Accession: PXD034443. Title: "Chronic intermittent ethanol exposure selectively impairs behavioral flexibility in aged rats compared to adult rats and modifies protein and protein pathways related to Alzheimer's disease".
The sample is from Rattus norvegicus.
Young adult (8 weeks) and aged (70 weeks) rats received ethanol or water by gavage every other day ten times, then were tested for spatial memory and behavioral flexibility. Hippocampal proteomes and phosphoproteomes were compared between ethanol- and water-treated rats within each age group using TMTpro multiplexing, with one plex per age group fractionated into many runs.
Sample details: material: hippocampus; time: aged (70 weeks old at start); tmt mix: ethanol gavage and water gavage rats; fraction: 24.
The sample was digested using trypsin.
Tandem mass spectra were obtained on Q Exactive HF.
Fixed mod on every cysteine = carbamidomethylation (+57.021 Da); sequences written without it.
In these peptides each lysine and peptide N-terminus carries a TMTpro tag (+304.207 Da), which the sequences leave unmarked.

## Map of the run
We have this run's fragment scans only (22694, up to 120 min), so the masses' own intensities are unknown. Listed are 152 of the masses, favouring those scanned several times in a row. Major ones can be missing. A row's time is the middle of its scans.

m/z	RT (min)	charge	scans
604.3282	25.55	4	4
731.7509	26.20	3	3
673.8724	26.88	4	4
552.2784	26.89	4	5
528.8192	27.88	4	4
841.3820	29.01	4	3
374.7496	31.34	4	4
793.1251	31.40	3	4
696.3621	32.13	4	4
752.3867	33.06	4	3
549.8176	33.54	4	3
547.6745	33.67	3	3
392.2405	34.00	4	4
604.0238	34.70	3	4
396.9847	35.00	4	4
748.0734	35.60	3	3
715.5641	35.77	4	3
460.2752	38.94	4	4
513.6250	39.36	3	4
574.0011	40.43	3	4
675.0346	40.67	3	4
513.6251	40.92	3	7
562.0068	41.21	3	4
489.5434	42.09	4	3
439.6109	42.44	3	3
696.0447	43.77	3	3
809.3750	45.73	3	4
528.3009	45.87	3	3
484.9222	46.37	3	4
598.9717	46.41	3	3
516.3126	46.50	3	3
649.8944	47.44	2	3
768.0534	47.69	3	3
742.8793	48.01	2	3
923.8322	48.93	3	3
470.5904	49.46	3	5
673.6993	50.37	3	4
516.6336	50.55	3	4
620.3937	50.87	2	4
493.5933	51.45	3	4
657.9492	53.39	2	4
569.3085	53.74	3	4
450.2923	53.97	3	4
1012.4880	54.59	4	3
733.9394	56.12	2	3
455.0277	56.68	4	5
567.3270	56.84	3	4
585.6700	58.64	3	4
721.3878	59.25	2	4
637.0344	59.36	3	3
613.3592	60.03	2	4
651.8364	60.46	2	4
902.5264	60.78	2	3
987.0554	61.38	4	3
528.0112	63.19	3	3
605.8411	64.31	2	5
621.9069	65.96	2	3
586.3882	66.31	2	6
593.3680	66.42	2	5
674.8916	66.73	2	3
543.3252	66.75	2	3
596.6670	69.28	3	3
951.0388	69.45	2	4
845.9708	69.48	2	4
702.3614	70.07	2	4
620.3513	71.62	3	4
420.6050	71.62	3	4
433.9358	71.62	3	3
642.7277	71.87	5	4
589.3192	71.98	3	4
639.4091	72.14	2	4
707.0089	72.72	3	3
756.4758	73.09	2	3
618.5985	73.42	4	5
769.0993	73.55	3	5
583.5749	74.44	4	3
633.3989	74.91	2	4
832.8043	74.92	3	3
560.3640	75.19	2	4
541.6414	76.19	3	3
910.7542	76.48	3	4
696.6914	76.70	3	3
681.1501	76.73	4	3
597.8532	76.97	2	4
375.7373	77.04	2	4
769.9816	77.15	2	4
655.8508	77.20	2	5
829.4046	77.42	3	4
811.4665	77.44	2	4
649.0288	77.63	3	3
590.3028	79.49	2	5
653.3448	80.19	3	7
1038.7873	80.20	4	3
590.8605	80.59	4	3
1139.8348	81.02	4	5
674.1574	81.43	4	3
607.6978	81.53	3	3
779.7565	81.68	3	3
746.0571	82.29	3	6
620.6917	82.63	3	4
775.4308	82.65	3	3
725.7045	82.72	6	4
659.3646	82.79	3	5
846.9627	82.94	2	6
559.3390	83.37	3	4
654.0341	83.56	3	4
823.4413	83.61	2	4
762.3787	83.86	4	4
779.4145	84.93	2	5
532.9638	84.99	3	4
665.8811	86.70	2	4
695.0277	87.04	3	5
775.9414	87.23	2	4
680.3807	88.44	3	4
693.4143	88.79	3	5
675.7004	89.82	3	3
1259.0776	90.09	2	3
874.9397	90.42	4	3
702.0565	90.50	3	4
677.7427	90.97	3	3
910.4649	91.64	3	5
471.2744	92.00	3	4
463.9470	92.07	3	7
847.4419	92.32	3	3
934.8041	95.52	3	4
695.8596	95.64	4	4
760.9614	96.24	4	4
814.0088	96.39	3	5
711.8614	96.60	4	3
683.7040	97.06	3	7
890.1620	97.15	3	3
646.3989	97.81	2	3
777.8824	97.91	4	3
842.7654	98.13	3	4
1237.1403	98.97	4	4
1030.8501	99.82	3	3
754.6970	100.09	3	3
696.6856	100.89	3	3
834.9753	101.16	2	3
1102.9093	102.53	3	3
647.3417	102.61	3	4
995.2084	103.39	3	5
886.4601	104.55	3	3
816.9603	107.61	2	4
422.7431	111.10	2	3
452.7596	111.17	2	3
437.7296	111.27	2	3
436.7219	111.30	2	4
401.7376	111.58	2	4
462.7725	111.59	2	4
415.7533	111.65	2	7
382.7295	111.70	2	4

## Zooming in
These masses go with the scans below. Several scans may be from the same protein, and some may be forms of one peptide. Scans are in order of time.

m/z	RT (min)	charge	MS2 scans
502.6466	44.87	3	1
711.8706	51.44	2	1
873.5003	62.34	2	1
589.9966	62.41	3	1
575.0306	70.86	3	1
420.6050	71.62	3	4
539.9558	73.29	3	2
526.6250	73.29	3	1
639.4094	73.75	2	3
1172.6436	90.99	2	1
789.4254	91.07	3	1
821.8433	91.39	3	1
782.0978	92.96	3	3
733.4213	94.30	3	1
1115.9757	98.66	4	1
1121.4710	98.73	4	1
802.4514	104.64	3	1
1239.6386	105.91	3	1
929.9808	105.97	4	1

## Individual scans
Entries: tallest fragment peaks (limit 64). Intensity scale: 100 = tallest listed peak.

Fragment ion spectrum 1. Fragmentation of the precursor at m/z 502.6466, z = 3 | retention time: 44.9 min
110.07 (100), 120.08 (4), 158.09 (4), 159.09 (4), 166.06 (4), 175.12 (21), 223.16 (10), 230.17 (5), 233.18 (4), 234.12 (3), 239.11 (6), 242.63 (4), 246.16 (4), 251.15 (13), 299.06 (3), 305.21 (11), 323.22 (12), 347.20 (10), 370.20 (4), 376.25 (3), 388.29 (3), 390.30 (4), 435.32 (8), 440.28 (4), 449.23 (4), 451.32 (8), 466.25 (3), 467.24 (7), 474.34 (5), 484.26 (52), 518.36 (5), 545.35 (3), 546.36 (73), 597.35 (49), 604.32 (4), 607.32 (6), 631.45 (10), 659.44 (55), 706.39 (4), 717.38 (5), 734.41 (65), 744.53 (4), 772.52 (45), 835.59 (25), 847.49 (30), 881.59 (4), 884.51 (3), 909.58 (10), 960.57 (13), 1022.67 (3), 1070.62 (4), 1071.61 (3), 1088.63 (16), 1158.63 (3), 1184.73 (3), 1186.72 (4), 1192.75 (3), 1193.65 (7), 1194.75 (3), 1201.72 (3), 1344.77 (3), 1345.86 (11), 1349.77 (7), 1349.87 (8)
Fragment assignments: 175.12 is y1 +R, 246.16 is y2 +A, 347.20 is y3 +T, 484.26 is y4 +H, 242.63 is y4++, 597.35 is y5 +I, 734.41 is y6 +H, 847.49 is y7 +L, 960.57 is y8 +I, 1088.63 is y9 +Q, 546.36 is b2 +LQ, 659.44 is b3 +I, 772.52 is b4 +L, 909.58 is b5 +H, 1022.67 is b6 +I, 158.09 is y1-NH3, 466.25 is y4-H2O, 467.24 is y4-NH3, 234.12 is y4-NH3++, 717.38 is y6-NH3, 1070.62 is y9-H2O, 1071.61 is y9-NH3, 390.30 is a1, 518.36 is a2, 631.45 is a3, 744.53 is a4, 881.59 is a5, 223.16 is int LH-CO, 239.11 is int HT, 251.15 is int LH, 110.07 is H immonium, 305.21 is cleaved tag
Proposed peptide: LQILHIHTAR
Probability correct: 0.99
Source protein: Vesicle-fusing ATPase (Nsf, Q9QUL6)

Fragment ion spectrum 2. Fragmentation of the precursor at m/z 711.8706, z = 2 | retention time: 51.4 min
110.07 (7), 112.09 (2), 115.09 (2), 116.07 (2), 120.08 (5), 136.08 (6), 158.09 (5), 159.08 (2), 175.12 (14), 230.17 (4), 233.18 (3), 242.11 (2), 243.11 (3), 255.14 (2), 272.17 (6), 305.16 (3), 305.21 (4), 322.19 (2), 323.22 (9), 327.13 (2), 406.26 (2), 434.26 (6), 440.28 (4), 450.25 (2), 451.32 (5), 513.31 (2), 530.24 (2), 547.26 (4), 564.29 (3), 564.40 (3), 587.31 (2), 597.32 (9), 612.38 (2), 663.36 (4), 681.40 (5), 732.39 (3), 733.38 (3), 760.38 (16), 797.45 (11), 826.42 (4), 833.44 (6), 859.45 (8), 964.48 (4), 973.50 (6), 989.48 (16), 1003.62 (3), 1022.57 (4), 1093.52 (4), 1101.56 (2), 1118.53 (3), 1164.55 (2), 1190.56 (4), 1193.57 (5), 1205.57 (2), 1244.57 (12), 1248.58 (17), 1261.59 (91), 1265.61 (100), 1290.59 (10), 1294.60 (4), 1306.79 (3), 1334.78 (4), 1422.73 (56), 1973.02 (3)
Fragment assignments: 175.12 is y1 +R, 322.19 is y2 +F, 450.25 is y3 +Q, 564.29 is y4 +N, 663.36 is y5 +V, 826.42 is y6 +Y, 989.48 is y7 +Y, 434.26 is b1 +E, 597.32 is b2 +Y, 760.38 is b3 +Y, 859.45 is b4 +V, 973.50 is b5 +N, 1101.56 is b6 +Q, 158.09 is y1-NH3, 305.16 is y2-NH3, 547.26 is y4-NH3, 406.26 is a1, 732.39 is a3, 1422.73 is precursor, 112.09 is R-NH3 immonium, 120.08 is F immonium, 136.08 is Y immonium, 305.21 is cleaved tag
Proposed peptide: EYYVNQFR
Probability correct: 0.99
Source protein: Similar to RalBP1 associated Eps domain containing protein 2 (RalBP1-interacting protein 2) (Predicted) (Reps2, A6K2P2)

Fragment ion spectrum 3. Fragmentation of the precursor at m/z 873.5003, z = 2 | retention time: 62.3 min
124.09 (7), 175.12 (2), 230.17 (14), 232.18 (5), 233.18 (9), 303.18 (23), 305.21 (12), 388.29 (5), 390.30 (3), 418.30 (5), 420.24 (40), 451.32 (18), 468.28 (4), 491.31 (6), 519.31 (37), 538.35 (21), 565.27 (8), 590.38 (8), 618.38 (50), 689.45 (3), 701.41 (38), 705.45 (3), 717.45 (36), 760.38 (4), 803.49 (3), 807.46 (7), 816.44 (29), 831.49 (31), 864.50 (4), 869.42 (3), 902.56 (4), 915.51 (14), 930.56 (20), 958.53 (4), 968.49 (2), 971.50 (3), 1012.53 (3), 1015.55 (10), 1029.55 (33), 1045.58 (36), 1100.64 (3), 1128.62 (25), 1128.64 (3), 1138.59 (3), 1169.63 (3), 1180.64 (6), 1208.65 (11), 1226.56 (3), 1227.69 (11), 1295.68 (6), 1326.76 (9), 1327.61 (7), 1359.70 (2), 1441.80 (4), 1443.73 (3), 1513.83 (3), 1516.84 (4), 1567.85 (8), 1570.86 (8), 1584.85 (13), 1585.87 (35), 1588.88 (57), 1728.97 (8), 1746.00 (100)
Fragment assignments: 451.32 is y1 +K, 538.35 is y2 +S, 701.41 is y3 +Y, 816.44 is y4 +D, 915.51 is y5 +V, 1029.55 is y6 +N, 1128.62 is y7 +V, 1227.69 is y8 +V, 1326.76 is y9 +V, 420.24 is b1 +D, 519.31 is b2 +V, 618.38 is b3 +V, 717.45 is b4 +V, 831.49 is b5 +N, 930.56 is b6 +V, 1045.58 is b7 +D, 1208.65 is b8 +Y, 1295.68 is b9 +S, 1012.53 is y6-NH3, 491.31 is a2, 590.38 is a3, 689.45 is a4, 803.49 is a5, 902.56 is a6, 864.50 is precursor-H2O++, 1746.00 is precursor, 305.21 is cleaved tag
Proposed peptide: DVVVNVDYSK
Probability correct: 0.99
Source protein: Solute carrier family 12 member 2 (Slc12a2, E9PTX9)

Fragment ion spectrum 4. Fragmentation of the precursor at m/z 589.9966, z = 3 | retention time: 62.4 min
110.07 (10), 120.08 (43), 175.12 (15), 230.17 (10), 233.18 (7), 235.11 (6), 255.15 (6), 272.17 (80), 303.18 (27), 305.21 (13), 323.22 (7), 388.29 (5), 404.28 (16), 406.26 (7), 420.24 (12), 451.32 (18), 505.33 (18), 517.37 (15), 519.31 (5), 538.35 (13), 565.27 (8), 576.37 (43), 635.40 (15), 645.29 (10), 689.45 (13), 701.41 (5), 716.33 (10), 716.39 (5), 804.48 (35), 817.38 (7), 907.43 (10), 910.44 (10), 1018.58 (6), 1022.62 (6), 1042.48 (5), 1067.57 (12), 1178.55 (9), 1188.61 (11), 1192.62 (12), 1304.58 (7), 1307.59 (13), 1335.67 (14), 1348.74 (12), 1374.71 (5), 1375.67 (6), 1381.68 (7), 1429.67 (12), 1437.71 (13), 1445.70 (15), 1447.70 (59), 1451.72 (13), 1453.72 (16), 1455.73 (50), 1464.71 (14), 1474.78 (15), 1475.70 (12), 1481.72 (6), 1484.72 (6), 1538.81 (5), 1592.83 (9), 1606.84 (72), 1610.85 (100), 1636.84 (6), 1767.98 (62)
Fragment assignments: 451.32 is y1 +K, 538.35 is y2 +S, 701.41 is y3 +Y, 1348.74 is y9, 420.24 is b1 +D, 519.31 is b2 +V, 1067.57 is b7, 1767.98 is precursor, 305.21 is cleaved tag
Proposed peptide: DVVVNVDYSK plus a sodium ion in place of a proton (+21.982 Da), site not determined
Probability correct: 0.40
Source protein: Solute carrier family 12 member 2 (Slc12a2, E9PTX9), if the peptide is right

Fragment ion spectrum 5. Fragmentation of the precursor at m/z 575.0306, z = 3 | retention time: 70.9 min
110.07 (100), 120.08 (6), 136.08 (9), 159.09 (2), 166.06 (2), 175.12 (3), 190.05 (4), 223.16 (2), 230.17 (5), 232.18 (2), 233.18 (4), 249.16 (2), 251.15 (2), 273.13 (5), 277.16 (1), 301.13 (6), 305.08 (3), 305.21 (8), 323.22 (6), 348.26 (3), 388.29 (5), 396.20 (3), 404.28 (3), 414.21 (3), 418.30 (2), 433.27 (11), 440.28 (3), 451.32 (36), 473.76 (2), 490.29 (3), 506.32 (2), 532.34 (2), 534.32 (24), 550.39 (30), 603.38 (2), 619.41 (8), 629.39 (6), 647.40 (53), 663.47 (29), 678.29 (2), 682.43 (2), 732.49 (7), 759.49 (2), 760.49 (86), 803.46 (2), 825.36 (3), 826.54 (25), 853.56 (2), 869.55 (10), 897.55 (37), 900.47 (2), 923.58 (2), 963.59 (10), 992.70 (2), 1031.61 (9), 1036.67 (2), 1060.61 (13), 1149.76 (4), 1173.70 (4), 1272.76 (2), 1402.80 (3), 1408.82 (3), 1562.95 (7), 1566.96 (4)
Fragment assignments: 451.32 is y1 +K, 550.39 is y2 +V, 663.47 is y3 +L, 826.54 is y4 +Y, 963.59 is y5 +H, 433.27 is b1 +Q, 534.32 is b2 +T, 647.40 is b3 +L, 760.49 is b4 +L, 897.55 is b5 +H, 1060.61 is b6 +Y, 1173.70 is b7 +L, 1272.76 is b8 +V, 629.39 is b3-H2O, 506.32 is a2, 619.41 is a3, 732.49 is a4, 869.55 is a5, 223.16 is int LH-CO, 249.16 is int YL-CO, 251.15 is int LH, 273.13 is int HY-CO, 277.16 is int YL, 301.13 is int HY, 414.21 is int LHY, 110.07 is H immonium, 136.08 is Y immonium, 305.21 is cleaved tag
Proposed peptide: QTLLHYLVK
Probability correct: 0.99
Source protein: Formin-like 1 (Fmnl1, A0A8I5ZYX6)

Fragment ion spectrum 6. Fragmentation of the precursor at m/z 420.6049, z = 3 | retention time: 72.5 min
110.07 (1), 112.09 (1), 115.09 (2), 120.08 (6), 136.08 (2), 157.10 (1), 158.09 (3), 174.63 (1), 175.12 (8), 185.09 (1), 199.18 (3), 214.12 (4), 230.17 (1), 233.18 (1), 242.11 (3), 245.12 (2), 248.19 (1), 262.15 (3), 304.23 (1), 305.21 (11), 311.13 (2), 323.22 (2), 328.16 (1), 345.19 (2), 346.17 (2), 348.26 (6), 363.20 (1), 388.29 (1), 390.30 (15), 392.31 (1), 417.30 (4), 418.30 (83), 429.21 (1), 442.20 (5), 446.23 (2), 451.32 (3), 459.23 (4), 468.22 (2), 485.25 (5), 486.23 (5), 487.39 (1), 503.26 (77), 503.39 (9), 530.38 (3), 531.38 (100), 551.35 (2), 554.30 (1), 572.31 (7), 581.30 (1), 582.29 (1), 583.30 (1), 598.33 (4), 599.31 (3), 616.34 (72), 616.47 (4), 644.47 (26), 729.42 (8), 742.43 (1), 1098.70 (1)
Fragment assignments: 175.12 is y1 +R, 262.15 is y2 +S, 363.20 is y3 +T, 446.23 is y4 +T(-h2o), 503.26 is y5 +G, 616.34 is y6 +I, 729.42 is y7 +I, 418.30 is b1 +L, 531.38 is b2 +L, 644.47 is b3 +I, 158.09 is y1-NH3, 245.12 is y2-NH3, 345.19 is y3-H2O, 346.17 is y3-NH3, 429.21 is y4-NH3, 485.25 is y5-H2O, 486.23 is y5-NH3, 598.33 is y6-H2O, 599.31 is y6-NH3, 390.30 is a1, 503.39 is a2, 616.47 is a3, 157.10 is int T(-h2o)T-CO, 185.09 is int T(-h2o)T, 242.11 is int GT(-h2o)T, 112.09 is R-NH3 immonium, 305.21 is cleaved tag
Proposed peptide: LLIIGT(-h2o)TSR
Probability correct: 0.80
Lower-ranked matches: LLIIGTT(-h2o)SR (prob. 0.10)
The site of the modification is ambiguous.
Source protein: Vesicle-fusing ATPase (Nsf, Q9QUL6)

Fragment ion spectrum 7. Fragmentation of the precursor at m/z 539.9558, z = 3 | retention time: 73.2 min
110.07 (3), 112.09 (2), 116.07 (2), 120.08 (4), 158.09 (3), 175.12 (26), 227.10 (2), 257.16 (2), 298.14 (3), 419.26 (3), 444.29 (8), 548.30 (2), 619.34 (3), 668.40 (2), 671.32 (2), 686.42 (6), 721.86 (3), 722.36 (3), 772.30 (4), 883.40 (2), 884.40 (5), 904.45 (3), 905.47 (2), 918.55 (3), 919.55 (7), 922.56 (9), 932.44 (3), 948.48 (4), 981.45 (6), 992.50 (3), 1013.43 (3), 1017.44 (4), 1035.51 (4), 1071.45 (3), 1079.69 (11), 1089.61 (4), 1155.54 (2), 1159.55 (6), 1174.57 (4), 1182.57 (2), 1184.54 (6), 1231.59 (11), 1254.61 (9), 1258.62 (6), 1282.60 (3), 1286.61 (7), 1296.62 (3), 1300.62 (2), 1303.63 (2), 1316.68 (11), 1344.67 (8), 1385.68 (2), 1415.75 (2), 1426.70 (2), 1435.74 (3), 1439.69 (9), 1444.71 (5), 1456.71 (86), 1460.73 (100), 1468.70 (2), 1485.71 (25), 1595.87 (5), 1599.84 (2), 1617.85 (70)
Fragment assignments: 175.12 is y1 +R, 444.29 is y4 +GLV, 686.42 is y6 +LE, 419.26 is b1 +N, 932.44 is b6, 1174.57 is b8 +LE, 1231.59 is b9 +G, 1344.67 is b10 +L, 158.09 is y1-NH3, 257.16 is y2-NH3, 948.48 is y9-NH3, 1035.51 is y10-NH3, 1182.57 is y11-NH3, 904.45 is a6, 1316.68 is a10, 1617.85 is precursor, 112.09 is R-NH3 immonium, 120.08 is F immonium
Proposed peptide: NFSGAELEGLVR, carrying a sodium ion in place of a proton (+21.982 Da) at an undetermined site
Probability correct: 0.90
Source protein: Vesicle-fusing ATPase (Nsf, Q9QUL6)

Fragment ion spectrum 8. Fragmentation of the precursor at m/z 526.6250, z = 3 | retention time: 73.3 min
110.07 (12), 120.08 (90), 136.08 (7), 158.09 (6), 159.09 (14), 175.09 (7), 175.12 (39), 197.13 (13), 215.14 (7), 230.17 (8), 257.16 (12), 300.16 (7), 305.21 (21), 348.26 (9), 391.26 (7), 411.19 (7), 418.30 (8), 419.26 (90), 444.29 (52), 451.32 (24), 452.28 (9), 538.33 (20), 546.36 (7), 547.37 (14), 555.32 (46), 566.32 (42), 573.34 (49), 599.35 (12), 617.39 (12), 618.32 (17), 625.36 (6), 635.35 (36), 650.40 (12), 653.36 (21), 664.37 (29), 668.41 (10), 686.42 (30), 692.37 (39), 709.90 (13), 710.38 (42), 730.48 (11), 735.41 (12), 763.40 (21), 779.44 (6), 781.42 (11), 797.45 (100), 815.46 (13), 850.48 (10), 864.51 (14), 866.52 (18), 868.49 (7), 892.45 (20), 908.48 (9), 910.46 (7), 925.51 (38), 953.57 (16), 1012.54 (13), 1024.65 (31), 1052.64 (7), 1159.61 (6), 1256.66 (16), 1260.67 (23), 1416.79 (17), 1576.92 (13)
Against scan 7, this peptide measures about 39.99 Da lighter. Shared peaks include that scan's b1, y1, y4 and y6. Shifted by that mass: scan 7's b6 to 892.45.
Fragment assignments: 175.12 is y1 +R, 444.29 is y4 +GLV, 573.34 is y5 +E, 686.42 is y6 +L, 797.45 is y7 +E(-h2o), 868.49 is y8 +A, 925.51 is y9 +G, 1012.54 is y10 +S, 1159.61 is y11 +F, 419.26 is b1 +N, 566.32 is b2 +F, 653.36 is b3 +S, 710.38 is b4 +G, 781.42 is b5 +A, 892.45 is b6 +E(-h2o), 158.09 is y1-NH3, 257.16 is y2-NH3, 555.32 is y5-H2O, 668.41 is y6-H2O, 779.44 is y7-H2O, 850.48 is y8-H2O, 908.48 is y9-NH3, 635.35 is b3-H2O, 692.37 is b4-H2O, 763.40 is b5-H2O, 391.26 is a1, 538.33 is a2, 625.36 is a3, 300.16 is int LEG, 411.19 is int E(-h2o)LEG, 120.08 is F immonium, 305.21 is cleaved tag
Proposed peptide: NFSGAE(-h2o)LEGLVR
Probability correct: 0.85
Source protein: Vesicle-fusing ATPase (Nsf, Q9QUL6)

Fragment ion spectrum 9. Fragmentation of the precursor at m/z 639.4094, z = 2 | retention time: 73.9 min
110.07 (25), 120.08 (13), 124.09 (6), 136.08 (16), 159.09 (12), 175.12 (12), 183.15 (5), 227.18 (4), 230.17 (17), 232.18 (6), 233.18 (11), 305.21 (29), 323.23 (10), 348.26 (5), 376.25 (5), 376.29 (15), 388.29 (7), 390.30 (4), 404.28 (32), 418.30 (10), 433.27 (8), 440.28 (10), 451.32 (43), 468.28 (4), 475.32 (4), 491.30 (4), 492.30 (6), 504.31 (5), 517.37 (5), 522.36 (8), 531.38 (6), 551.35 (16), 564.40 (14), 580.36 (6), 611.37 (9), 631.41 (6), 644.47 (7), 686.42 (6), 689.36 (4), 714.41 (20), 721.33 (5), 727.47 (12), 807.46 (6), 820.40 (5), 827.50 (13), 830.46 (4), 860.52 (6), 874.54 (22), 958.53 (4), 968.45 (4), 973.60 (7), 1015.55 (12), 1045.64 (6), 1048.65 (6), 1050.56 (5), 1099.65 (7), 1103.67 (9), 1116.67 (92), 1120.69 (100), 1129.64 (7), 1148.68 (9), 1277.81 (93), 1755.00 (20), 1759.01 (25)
Fragment assignments: 175.12 is y1 +R, 860.52 is y8, 418.30 is b1 +L, 531.38 is b2 +L, 644.47 is b3 +I, 390.30 is a1, 1277.81 is precursor, 305.21 is cleaved tag
Proposed peptide: LLIIGTTSR
Probability correct: 0.85
Source protein: Vesicle-fusing ATPase (Nsf, Q9QUL6)

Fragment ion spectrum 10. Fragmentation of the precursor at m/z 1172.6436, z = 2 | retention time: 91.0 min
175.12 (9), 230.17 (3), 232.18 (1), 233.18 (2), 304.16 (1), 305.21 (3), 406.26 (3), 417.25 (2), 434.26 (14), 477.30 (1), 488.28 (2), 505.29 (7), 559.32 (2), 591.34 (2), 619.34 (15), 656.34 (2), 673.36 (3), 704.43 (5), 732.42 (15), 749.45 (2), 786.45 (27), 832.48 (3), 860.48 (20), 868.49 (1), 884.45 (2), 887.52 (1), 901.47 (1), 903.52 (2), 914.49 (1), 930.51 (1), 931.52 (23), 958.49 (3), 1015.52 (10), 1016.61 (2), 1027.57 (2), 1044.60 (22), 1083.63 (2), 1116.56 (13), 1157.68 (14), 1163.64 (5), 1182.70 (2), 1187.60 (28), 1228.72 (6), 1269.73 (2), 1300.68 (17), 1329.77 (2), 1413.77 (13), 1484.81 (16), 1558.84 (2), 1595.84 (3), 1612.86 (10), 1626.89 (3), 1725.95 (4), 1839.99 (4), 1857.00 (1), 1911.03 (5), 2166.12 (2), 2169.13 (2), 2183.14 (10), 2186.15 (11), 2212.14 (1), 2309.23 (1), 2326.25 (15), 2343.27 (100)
Fragment assignments: 175.12 is y1 +R, 304.16 is y2 +E, 417.25 is y3 +I, 488.28 is y4 +A, 559.32 is y5 +A, 673.36 is y6 +N, 786.45 is y7 +I, 901.47 is y8 +D, 958.49 is y9 +G, 1015.52 is y10 +G, 1116.56 is y11 +T, 1187.60 is y12 +A, 1300.68 is y13 +I, 1413.77 is y14 +L, 1484.81 is y15 +A, 1612.86 is y16 +Q, 1725.95 is y17 +L, 1839.99 is y18 +N, 1911.03 is y19 +A, 434.26 is b1 +E, 505.29 is b2 +A, 619.34 is b3 +N, 732.42 is b4 +L, 860.48 is b5 +Q, 931.52 is b6 +A, 1044.60 is b7 +L, 1157.68 is b8 +I, 1228.72 is b9 +A, 1329.77 is b10 +T, 1558.84 is b13 +GGD, 1857.00 is b16 +INA, 656.34 is y6-NH3, 884.45 is y8-NH3, 1595.84 is y16-NH3, 914.49 is b6-NH3, 1027.57 is b7-NH3, 406.26 is a1, 477.30 is a2, 591.34 is a3, 704.43 is a4, 832.48 is a5, 903.52 is a6, 1016.61 is a7, 1163.64 is precursor-H2O++, 305.21 is cleaved tag
Proposed peptide: EANLQALIATGGDINAAIER
Probability correct: 0.99
Source protein: Ubiquilin 1, isoform CRA_b (Ubqln1, A6KAL1)

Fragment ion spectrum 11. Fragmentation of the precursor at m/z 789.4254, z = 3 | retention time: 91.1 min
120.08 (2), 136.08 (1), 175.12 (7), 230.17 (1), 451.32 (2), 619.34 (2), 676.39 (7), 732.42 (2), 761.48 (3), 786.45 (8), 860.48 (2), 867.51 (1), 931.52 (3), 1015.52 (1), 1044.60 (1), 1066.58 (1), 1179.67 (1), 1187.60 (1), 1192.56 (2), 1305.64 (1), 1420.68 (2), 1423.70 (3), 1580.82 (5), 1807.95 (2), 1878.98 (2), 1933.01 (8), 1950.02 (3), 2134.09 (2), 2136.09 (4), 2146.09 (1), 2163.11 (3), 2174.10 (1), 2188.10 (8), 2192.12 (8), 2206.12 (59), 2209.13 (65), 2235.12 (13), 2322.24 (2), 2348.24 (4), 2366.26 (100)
Fragment assignments: nothing assigned
Proposed peptide: unidentified

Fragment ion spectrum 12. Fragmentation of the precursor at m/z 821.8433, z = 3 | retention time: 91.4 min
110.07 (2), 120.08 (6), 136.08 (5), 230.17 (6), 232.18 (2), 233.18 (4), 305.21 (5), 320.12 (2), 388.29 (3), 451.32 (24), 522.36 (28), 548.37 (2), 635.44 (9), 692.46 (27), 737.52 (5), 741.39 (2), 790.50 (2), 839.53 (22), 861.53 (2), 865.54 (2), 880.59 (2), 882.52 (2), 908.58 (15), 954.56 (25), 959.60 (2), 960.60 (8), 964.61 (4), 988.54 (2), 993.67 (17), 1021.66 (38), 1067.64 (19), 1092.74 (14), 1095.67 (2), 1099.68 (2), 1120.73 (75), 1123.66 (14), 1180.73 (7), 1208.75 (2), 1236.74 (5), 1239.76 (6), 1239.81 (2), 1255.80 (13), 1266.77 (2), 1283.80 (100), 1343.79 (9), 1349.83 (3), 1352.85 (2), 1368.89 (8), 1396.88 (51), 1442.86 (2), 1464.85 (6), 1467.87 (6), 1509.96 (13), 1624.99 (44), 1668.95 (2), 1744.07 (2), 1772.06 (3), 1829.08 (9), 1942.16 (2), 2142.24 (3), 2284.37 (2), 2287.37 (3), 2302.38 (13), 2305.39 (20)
Fragment assignments: 451.32 is y1 +K, 522.36 is y2 +A, 635.44 is y3 +L, 692.46 is y4 +G, 839.53 is y5 +F, 954.56 is y6 +D, 1067.64 is y7 +I, 1180.73 is y8 +I, 1343.79 is y9 +Y, 1442.86 is y10 +V, 737.52 is b1 +K, 908.58 is b3 +GN, 1021.66 is b4 +L, 1120.73 is b5 +V, 1283.80 is b6 +Y, 1396.88 is b7 +I, 1509.96 is b8 +I, 1624.99 is b9 +D, 1772.06 is b10 +F, 1829.08 is b11 +G, 1942.16 is b12 +L, 1266.77 is b6-NH3, 880.59 is a3, 993.67 is a4, 1092.74 is a5, 1255.80 is a6, 1368.89 is a7, 1744.07 is a10, 320.12 is int DFG, 120.08 is F immonium, 136.08 is Y immonium, 305.21 is cleaved tag
Proposed peptide: KGNLVYIIDFGLAK
Probability correct: 0.99
Source protein: Casein kinase I isoform delta (Csnk1d, Q06486)

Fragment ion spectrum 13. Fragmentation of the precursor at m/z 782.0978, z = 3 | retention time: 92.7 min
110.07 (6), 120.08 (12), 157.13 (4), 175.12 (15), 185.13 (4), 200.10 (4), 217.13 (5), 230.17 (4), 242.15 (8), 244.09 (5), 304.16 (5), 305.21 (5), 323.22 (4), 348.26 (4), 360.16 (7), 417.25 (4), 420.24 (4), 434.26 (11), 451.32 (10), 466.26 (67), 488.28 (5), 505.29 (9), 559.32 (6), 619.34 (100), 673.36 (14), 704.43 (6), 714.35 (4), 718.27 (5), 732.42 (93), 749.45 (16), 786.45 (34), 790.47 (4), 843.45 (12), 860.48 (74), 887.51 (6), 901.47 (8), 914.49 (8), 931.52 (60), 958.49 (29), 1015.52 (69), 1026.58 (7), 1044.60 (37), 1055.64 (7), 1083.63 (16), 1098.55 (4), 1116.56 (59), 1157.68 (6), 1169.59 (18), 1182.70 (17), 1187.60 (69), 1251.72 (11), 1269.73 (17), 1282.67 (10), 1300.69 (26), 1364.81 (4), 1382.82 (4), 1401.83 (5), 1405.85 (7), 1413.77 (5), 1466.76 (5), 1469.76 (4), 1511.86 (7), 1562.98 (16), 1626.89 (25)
The same neutral mass as scan 10, in a different charge state, but 2 min later. The peaks in common include that scan's y7, y8, y9, y10, y11, y12, y13 and y14.
Fragment assignments: 175.12 is y1 +R, 304.16 is y2 +E, 417.25 is y3 +I, 488.28 is y4 +A, 559.32 is y5 +A, 673.36 is y6 +N, 786.45 is y7 +I, 901.47 is y8 +D, 958.49 is y9 +G, 1015.52 is y10 +G, 1116.56 is y11 +T, 1187.60 is y12 +A, 1300.69 is y13 +I, 1413.77 is y14 +L, 434.26 is b1 +E, 505.29 is b2 +A, 619.34 is b3 +N, 732.42 is b4 +L, 860.48 is b5 +Q, 931.52 is b6 +A, 1044.60 is b7 +L, 1157.68 is b8 +I, 1098.55 is y11-H2O, 1169.59 is y12-H2O, 1282.67 is y13-H2O, 843.45 is b5-NH3, 914.49 is b6-NH3, 704.43 is a4, 157.13 is int AL-CO, 185.13 is int AL, 200.10 is int QA, 242.15 is int LQ, 305.21 is cleaved tag
Proposed peptide: EANLQALIATGGDINAAIER
Probability correct: 0.99
Source protein: Ubiquilin 1, isoform CRA_b (Ubqln1, A6KAL1)

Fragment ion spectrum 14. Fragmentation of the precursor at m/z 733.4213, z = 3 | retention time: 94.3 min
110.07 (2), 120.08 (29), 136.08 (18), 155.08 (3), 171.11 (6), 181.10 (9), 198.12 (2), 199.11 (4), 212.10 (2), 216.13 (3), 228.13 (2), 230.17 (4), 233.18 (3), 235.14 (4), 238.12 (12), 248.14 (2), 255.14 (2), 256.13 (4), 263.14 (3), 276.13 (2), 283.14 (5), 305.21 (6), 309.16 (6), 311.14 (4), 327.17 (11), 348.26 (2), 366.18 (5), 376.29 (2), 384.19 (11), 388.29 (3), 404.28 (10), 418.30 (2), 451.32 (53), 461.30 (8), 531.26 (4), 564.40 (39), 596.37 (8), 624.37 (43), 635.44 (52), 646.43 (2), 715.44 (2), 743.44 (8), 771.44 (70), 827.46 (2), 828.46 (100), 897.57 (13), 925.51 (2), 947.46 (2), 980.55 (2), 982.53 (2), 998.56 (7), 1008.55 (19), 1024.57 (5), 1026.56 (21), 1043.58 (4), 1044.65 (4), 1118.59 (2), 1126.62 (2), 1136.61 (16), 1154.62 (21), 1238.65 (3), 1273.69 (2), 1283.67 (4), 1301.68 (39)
Fragment assignments: 451.32 is y1 +K, 564.40 is y2 +L, 635.44 is y3 +A, 897.57 is y5 +YV, 1044.65 is y6 +F, 404.28 is b1 +V, 461.30 is b2 +G, 624.37 is b3 +Y, 771.44 is b4 +F, 828.46 is b5 +G, 925.51 is b6 +P, 1026.56 is b7 +T, 1154.62 is b8 +Q, 1301.68 is b9 +F, 1008.55 is b7-H2O, 1136.61 is b8-H2O, 1283.67 is b9-H2O, 376.29 is a1, 596.37 is a3, 743.44 is a4, 998.56 is a7, 1126.62 is a8, 1273.69 is a9, 155.08 is int GP, 171.11 is int VA, 181.10 is int PT-H2O, 199.11 is int PT, 235.14 is int YV-CO, 238.12 is int GPT-H2O, 248.14 is int QF-CO, 256.13 is int GPT, 263.14 is int YV, 276.13 is int QF, 283.14 is int YF-CO, 309.16 is int PTQ-H2O, 311.14 is int YF, 327.17 is int PTQ, 384.19 is int GPTQ, 120.08 is F immonium, 136.08 is Y immonium, 305.21 is cleaved tag
Proposed peptide: VGYFGPTQFYVALK
Probability correct: 0.99
Source protein: Similar to RalBP1 associated Eps domain containing protein 2 (RalBP1-interacting protein 2) (Predicted) (Reps2, A6K2P2)

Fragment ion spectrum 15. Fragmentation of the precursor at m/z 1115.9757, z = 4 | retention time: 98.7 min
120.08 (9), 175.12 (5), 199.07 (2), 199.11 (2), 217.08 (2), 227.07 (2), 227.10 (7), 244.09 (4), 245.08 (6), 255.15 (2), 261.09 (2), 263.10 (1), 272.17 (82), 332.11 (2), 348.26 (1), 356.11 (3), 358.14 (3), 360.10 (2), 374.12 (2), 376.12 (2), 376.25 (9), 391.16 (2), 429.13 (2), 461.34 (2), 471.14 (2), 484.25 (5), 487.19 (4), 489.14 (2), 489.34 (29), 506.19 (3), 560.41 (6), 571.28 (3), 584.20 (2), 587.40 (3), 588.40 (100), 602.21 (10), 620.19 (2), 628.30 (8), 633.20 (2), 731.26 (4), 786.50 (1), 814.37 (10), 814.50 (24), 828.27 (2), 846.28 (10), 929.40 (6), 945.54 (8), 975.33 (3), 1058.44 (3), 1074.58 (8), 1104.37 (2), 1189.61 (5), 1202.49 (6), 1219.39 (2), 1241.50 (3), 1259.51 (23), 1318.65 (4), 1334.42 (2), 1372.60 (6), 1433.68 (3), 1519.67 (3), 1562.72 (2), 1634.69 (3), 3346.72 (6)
Fragment assignments: 175.12 is y1 +R, 272.17 is y2 +P, 484.25 is y4 +PD, 571.28 is y5 +S, 628.30 is y6 +G, 814.37 is y8 +GE, 929.40 is y9 +D, 1058.44 is y10 +E, 1202.49 is y12 +SG, 1259.51 is y13 +G, 1372.60 is y14 +L, 1519.67 is y15 +F, 1634.69 is y16 +D, 376.25 is b1 +A, 489.34 is b2 +L, 588.40 is b3 +V, 814.50 is b5 +PE, 945.54 is b6 +M, 1074.58 is b7 +E, 1189.61 is b8 +D, 1318.65 is b9 +E, 1433.68 is b10 +D, 1562.72 is b11 +E, 255.15 is y2-NH3, 1241.50 is y13-H2O, 348.26 is a1, 461.34 is a2, 560.41 is a3, 786.50 is a5, 199.07 is int SE-H2O, 199.11 is int PE-CO, 217.08 is int SE, 227.07 is int ED-H2O, 227.10 is int PE, 244.09 is int NE, 245.08 is int ED, 261.09 is int EM, 263.10 is int FD, 332.11 is int DSE, 356.11 is int EDE-H2O, 358.14 is int PEM, 360.10 is int DED, 374.12 is int EDE, 376.12 is int MED, 391.16 is int NEF, 487.19 is int PEME, 489.14 is int EDED, 506.19 is int NEFD, 602.21 is int PEMED, 731.26 is int PEMEDE, 120.08 is F immonium
Proposed peptide: ALVPEMEDEDEEDDSEDAINEFDFLGSGEDGEGSPDPR
Probability correct: 0.99
Source protein: Striatin 4 (Strn4, A0A8I6AK86)

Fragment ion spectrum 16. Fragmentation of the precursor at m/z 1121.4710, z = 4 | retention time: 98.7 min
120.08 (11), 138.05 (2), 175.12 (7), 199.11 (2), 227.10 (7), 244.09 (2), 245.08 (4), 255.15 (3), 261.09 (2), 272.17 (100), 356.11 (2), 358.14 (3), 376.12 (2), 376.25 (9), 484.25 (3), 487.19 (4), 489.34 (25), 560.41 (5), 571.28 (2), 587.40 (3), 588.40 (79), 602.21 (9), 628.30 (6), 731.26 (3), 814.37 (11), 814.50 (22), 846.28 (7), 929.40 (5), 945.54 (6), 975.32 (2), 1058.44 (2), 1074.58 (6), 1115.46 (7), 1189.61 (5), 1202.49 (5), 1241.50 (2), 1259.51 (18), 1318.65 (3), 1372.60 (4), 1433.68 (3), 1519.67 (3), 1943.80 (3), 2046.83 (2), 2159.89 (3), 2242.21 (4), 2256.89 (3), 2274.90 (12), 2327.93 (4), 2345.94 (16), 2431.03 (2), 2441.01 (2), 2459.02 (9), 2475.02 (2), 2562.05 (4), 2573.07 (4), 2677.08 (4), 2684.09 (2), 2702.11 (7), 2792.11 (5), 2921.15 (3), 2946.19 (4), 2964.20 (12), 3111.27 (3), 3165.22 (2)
Relative to scan 15, this peptide measures about 21.98 Da heavier. The peaks in common include scan 15's y6, y8, y9, y10, y12, y13, y14 and y15.
Fragment assignments: 175.12 is y1 +R, 272.17 is y2 +P, 484.25 is y4 +PD, 571.28 is y5 +S, 628.30 is y6 +G, 814.37 is y8 +GE, 929.40 is y9 +D, 1058.44 is y10 +E, 1115.46 is y11 +G, 1202.49 is y12 +S, 1259.51 is y13 +G, 1372.60 is y14 +L, 1519.67 is y15 +F, 2475.02 is y23, 2562.05 is y24 +S, 2677.08 is y25 +D, 2792.11 is y26 +D, 2921.15 is y27 +E, 3165.22 is y29 +DE, 376.25 is b1 +A, 489.34 is b2 +L, 588.40 is b3 +V, 814.50 is b5 +PE, 945.54 is b6 +M, 1074.58 is b7 +E, 1189.61 is b8 +D, 1318.65 is b9 +E, 1433.68 is b10 +D, 2274.90 is b17, 2345.94 is b18 +A, 2459.02 is b19 +I, 2573.07 is b20 +N, 2702.11 is b21 +E, 2964.20 is b23 +FD, 3111.27 is b24 +F, 255.15 is y2-NH3, 1241.50 is y13-H2O, 2256.89 is b17-H2O, 2327.93 is b18-H2O, 2441.01 is b19-H2O, 2684.09 is b21-H2O, 2946.19 is b23-H2O, 560.41 is a3, 2431.03 is a19, 199.11 is int PE-CO, 227.10 is int PE, 244.09 is int NE, 245.08 is int ED, 261.09 is int EM, 358.14 is int PEM, 376.12 is int MED, 487.19 is int PEME, 602.21 is int PEMED, 731.26 is int PEMEDE, 120.08 is F immonium
Proposed peptide: ALVPEMEDEDEEDDSEDAINEFDFLGSGEDGEGSPDPR with a sodium ion in place of a proton (+21.982 Da); the site is not settled
Probability correct: 0.90
Source protein: Striatin 4 (Strn4, A0A8I6AK86)

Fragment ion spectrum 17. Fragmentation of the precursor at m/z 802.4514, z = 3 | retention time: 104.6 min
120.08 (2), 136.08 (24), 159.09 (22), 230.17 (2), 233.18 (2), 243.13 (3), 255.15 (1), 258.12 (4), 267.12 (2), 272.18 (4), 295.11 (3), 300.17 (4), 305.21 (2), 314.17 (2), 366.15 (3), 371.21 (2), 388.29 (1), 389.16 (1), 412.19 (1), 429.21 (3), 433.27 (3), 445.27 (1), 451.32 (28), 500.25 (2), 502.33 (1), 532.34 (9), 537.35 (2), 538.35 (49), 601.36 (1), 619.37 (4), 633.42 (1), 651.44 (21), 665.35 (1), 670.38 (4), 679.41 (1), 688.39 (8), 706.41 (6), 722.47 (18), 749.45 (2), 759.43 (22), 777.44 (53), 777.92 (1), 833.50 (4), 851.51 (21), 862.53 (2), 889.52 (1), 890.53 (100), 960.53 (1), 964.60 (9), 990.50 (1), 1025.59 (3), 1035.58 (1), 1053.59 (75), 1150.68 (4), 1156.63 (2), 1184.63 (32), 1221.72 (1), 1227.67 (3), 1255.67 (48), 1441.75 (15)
Fragment assignments: 451.32 is y1 +K, 538.35 is y2 +S, 651.44 is y3 +L, 722.47 is y4 +A, 851.51 is y5 +E, 964.60 is y6 +L, 1150.68 is y7 +W, 1221.72 is y8 +A, 433.27 is b2 +GA, 532.34 is b3 +V, 619.37 is b4 +S, 706.41 is b5 +S, 777.44 is b6 +A, 890.53 is b7 +L, 1053.59 is b8 +Y, 1184.63 is b9 +M, 1255.67 is b10 +A, 1441.75 is b11 +W, 633.42 is y3-H2O, 833.50 is y5-H2O, 601.36 is b4-H2O, 688.39 is b5-H2O, 759.43 is b6-H2O, 1035.58 is b8-H2O, 749.45 is a6, 862.53 is a7, 1025.59 is a8, 1156.63 is a9, 1227.67 is a10, 243.13 is int LE, 258.12 is int AW, 267.12 is int YM-CO, 272.18 is int WL-CO, 295.11 is int YM, 300.17 is int WL, 314.17 is int LEA, 366.15 is int YMA, 371.21 is int AWL, 389.16 is int MAW, 429.21 is int WLE, 500.25 is int AWLE, 136.08 is Y immonium, 159.09 is W immonium, 305.21 is cleaved tag
Proposed peptide: GAVSSALYMAWLEALSK
Probability correct: 0.99
Source protein: Solute carrier family 12 member 2 (Slc12a2, E9PTX9)

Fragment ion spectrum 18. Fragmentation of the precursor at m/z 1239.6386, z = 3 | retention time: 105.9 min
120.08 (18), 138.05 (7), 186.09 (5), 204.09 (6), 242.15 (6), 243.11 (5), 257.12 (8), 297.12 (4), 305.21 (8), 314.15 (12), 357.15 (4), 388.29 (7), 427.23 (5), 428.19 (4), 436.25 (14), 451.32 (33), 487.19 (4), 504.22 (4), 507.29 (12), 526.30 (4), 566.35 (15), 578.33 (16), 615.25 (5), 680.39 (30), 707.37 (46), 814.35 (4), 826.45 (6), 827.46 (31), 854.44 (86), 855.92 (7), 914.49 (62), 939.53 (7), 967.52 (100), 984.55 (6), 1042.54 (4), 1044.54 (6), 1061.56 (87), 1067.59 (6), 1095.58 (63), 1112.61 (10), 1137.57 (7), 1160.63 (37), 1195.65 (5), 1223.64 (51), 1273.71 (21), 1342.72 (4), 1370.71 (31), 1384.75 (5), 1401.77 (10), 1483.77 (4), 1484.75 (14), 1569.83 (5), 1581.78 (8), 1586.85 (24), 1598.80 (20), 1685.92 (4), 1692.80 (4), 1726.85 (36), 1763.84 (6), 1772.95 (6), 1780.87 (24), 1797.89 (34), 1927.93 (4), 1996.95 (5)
Fragment assignments: 451.32 is y1 +K, 566.35 is y2 +D, 680.39 is y3 +N, 827.46 is y4 +F, 914.49 is y5 +S, 1061.56 is y6 +F, 1160.63 is y7 +V, 1273.71 is y8 +L, 1401.77 is y9 +Q, 1586.85 is y11 +GQ, 1685.92 is y12 +V, 1772.95 is y13 +S, 436.25 is b1 +M, 507.29 is b2 +A, 578.33 is b3 +A, 707.37 is b4 +E, 854.44 is b5 +F, 967.52 is b6 +I, 1095.58 is b7 +Q, 1223.64 is b8 +Q, 1370.71 is b9 +F, 1484.75 is b10 +N, 1598.80 is b11 +N, 1726.85 is b12 +Q, 1797.89 is b13 +A, 1044.54 is y6-NH3, 1384.75 is y9-NH3, 1569.83 is y11-NH3, 1581.78 is b11-NH3, 1780.87 is b13-NH3, 1927.93 is b14-NH3, 826.45 is a5, 939.53 is a6, 1067.59 is a7, 1195.65 is a8, 1342.72 is a9, 186.09 is int GQ, 242.15 is int IQ, 243.11 is int NQ, 257.12 is int QQ, 314.15 is int NQA, 357.15 is int NNQ, 427.23 is int GQQL, 428.19 is int NNQA, 504.22 is int QFNN, 120.08 is F immonium, 305.21 is cleaved tag
Proposed peptide: MAAEFIQQFNNQAFSVGQQLVFSFNDK
Probability correct: 0.99
Source protein: a variant or close relative of Vesicle-fusing ATPase (Nsf, Q9QUL6)

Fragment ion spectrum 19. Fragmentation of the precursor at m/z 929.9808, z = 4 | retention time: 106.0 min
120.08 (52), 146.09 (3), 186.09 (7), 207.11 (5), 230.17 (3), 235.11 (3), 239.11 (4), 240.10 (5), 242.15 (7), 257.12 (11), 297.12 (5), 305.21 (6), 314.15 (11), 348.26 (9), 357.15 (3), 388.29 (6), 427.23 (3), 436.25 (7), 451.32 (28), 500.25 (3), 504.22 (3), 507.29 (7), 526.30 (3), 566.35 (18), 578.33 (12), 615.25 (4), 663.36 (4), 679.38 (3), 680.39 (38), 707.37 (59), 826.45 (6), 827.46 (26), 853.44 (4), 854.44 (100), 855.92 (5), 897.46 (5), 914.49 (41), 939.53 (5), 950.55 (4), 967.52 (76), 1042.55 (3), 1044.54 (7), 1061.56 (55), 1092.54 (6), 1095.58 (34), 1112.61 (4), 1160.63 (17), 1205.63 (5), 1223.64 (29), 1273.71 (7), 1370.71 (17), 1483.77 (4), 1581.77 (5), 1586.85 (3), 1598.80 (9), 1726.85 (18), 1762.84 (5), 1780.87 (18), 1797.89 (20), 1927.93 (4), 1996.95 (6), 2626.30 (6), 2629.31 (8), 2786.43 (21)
The same neutral mass as scan 18, in a different charge state and at about the same time. The peaks in common include that scan's y2, y3, y4, y5, y6, y7, y8 and y11.
Fragment assignments: 451.32 is y1 +K, 566.35 is y2 +D, 680.39 is y3 +N, 827.46 is y4 +F, 914.49 is y5 +S, 1061.56 is y6 +F, 1160.63 is y7 +V, 1273.71 is y8 +L, 1586.85 is y11 +GQQ, 436.25 is b1 +M, 507.29 is b2 +A, 578.33 is b3 +A, 707.37 is b4 +E, 854.44 is b5 +F, 967.52 is b6 +I, 1095.58 is b7 +Q, 1223.64 is b8 +Q, 1370.71 is b9 +F, 1598.80 is b11 +NN, 1726.85 is b12 +Q, 1797.89 is b13 +A, 663.36 is y3-NH3, 897.46 is y5-NH3, 1044.54 is y6-NH3, 1205.63 is b8-H2O, 1581.77 is b11-NH3, 1780.87 is b13-NH3, 1927.93 is b14-NH3, 826.45 is a5, 939.53 is a6, 186.09 is int GQ, 207.11 is int FS-CO, 235.11 is int FS, 242.15 is int IQ, 257.12 is int QQ, 314.15 is int NQA, 357.15 is int NNQ, 427.23 is int GQQL, 504.22 is int QFNN, 120.08 is F immonium, 305.21 is cleaved tag
Proposed peptide: MAAEFIQQFNNQAFSVGQQLVFSFNDK
Probability correct: 0.99
Source protein: a variant or close relative of Vesicle-fusing ATPase (Nsf, Q9QUL6)

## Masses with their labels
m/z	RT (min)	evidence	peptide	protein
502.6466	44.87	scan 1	LQILHIHTAR	Nsf
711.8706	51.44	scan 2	EYYVNQFR	Reps2
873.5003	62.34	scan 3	DVVVNVDYSK	Slc12a2
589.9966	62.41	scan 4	DVVVNVDYSK plus a sodium ion in place of a proton (+21.982 Da), site not determined (only a guess)	Slc12a2, if the peptide is right
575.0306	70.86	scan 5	QTLLHYLVK	Fmnl1
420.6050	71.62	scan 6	LLIIGT(-h2o)TSR (site uncertain)	Nsf
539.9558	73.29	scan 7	NFSGAELEGLVR plus a sodium ion in place of a proton (+21.982 Da), site not determined	Nsf
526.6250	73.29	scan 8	NFSGAE(-h2o)LEGLVR	Nsf
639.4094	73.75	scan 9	LLIIGTTSR	Nsf
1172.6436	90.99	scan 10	EANLQALIATGGDINAAIER	Ubqln1
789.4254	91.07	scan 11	unlabelled	-
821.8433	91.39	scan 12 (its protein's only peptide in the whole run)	KGNLVYIIDFGLAK	Csnk1d (rests on one peptide)
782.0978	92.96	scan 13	EANLQALIATGGDINAAIER	Ubqln1
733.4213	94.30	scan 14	VGYFGPTQFYVALK	Reps2
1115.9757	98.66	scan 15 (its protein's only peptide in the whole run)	ALVPEMEDEDEEDDSEDAINEFDFLGSGEDGEGSPDPR	Strn4 (rests on one peptide)
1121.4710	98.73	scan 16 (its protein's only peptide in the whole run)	ALVPEMEDEDEEDDSEDAINEFDFLGSGEDGEGSPDPR, carrying a sodium ion in place of a proton (+21.982 Da) at an undetermined site	Strn4 (rests on one peptide)
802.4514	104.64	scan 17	GAVSSALYMAWLEALSK	Slc12a2
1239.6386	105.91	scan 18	MAAEFIQQFNNQAFSVGQQLVFSFNDK	a variant or close relative of Nsf
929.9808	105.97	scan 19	MAAEFIQQFNNQAFSVGQQLVFSFNDK	a variant or close relative of Nsf

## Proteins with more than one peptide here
- Scans 1, 6, 7, 8, 9, 18 and 19: 4 peptides of Vesicle-fusing ATPase (Nsf, Q9QUL6) or of its close relatives.
- Scans 2 and 14: 2 peptides of Similar to RalBP1 associated Eps domain containing protein 2 (RalBP1-interacting protein 2) (Predicted) (Reps2, A6K2P2). These scans cover residues 88-101 and 272-279 of its 649 residues.
- Scans 3 and 17: 2 peptides of Solute carrier family 12 member 2 (Slc12a2, E9PTX9). These scans cover residues 940-949 and 1167-1183 of its 1203 residues. Scan 4 may belong here too.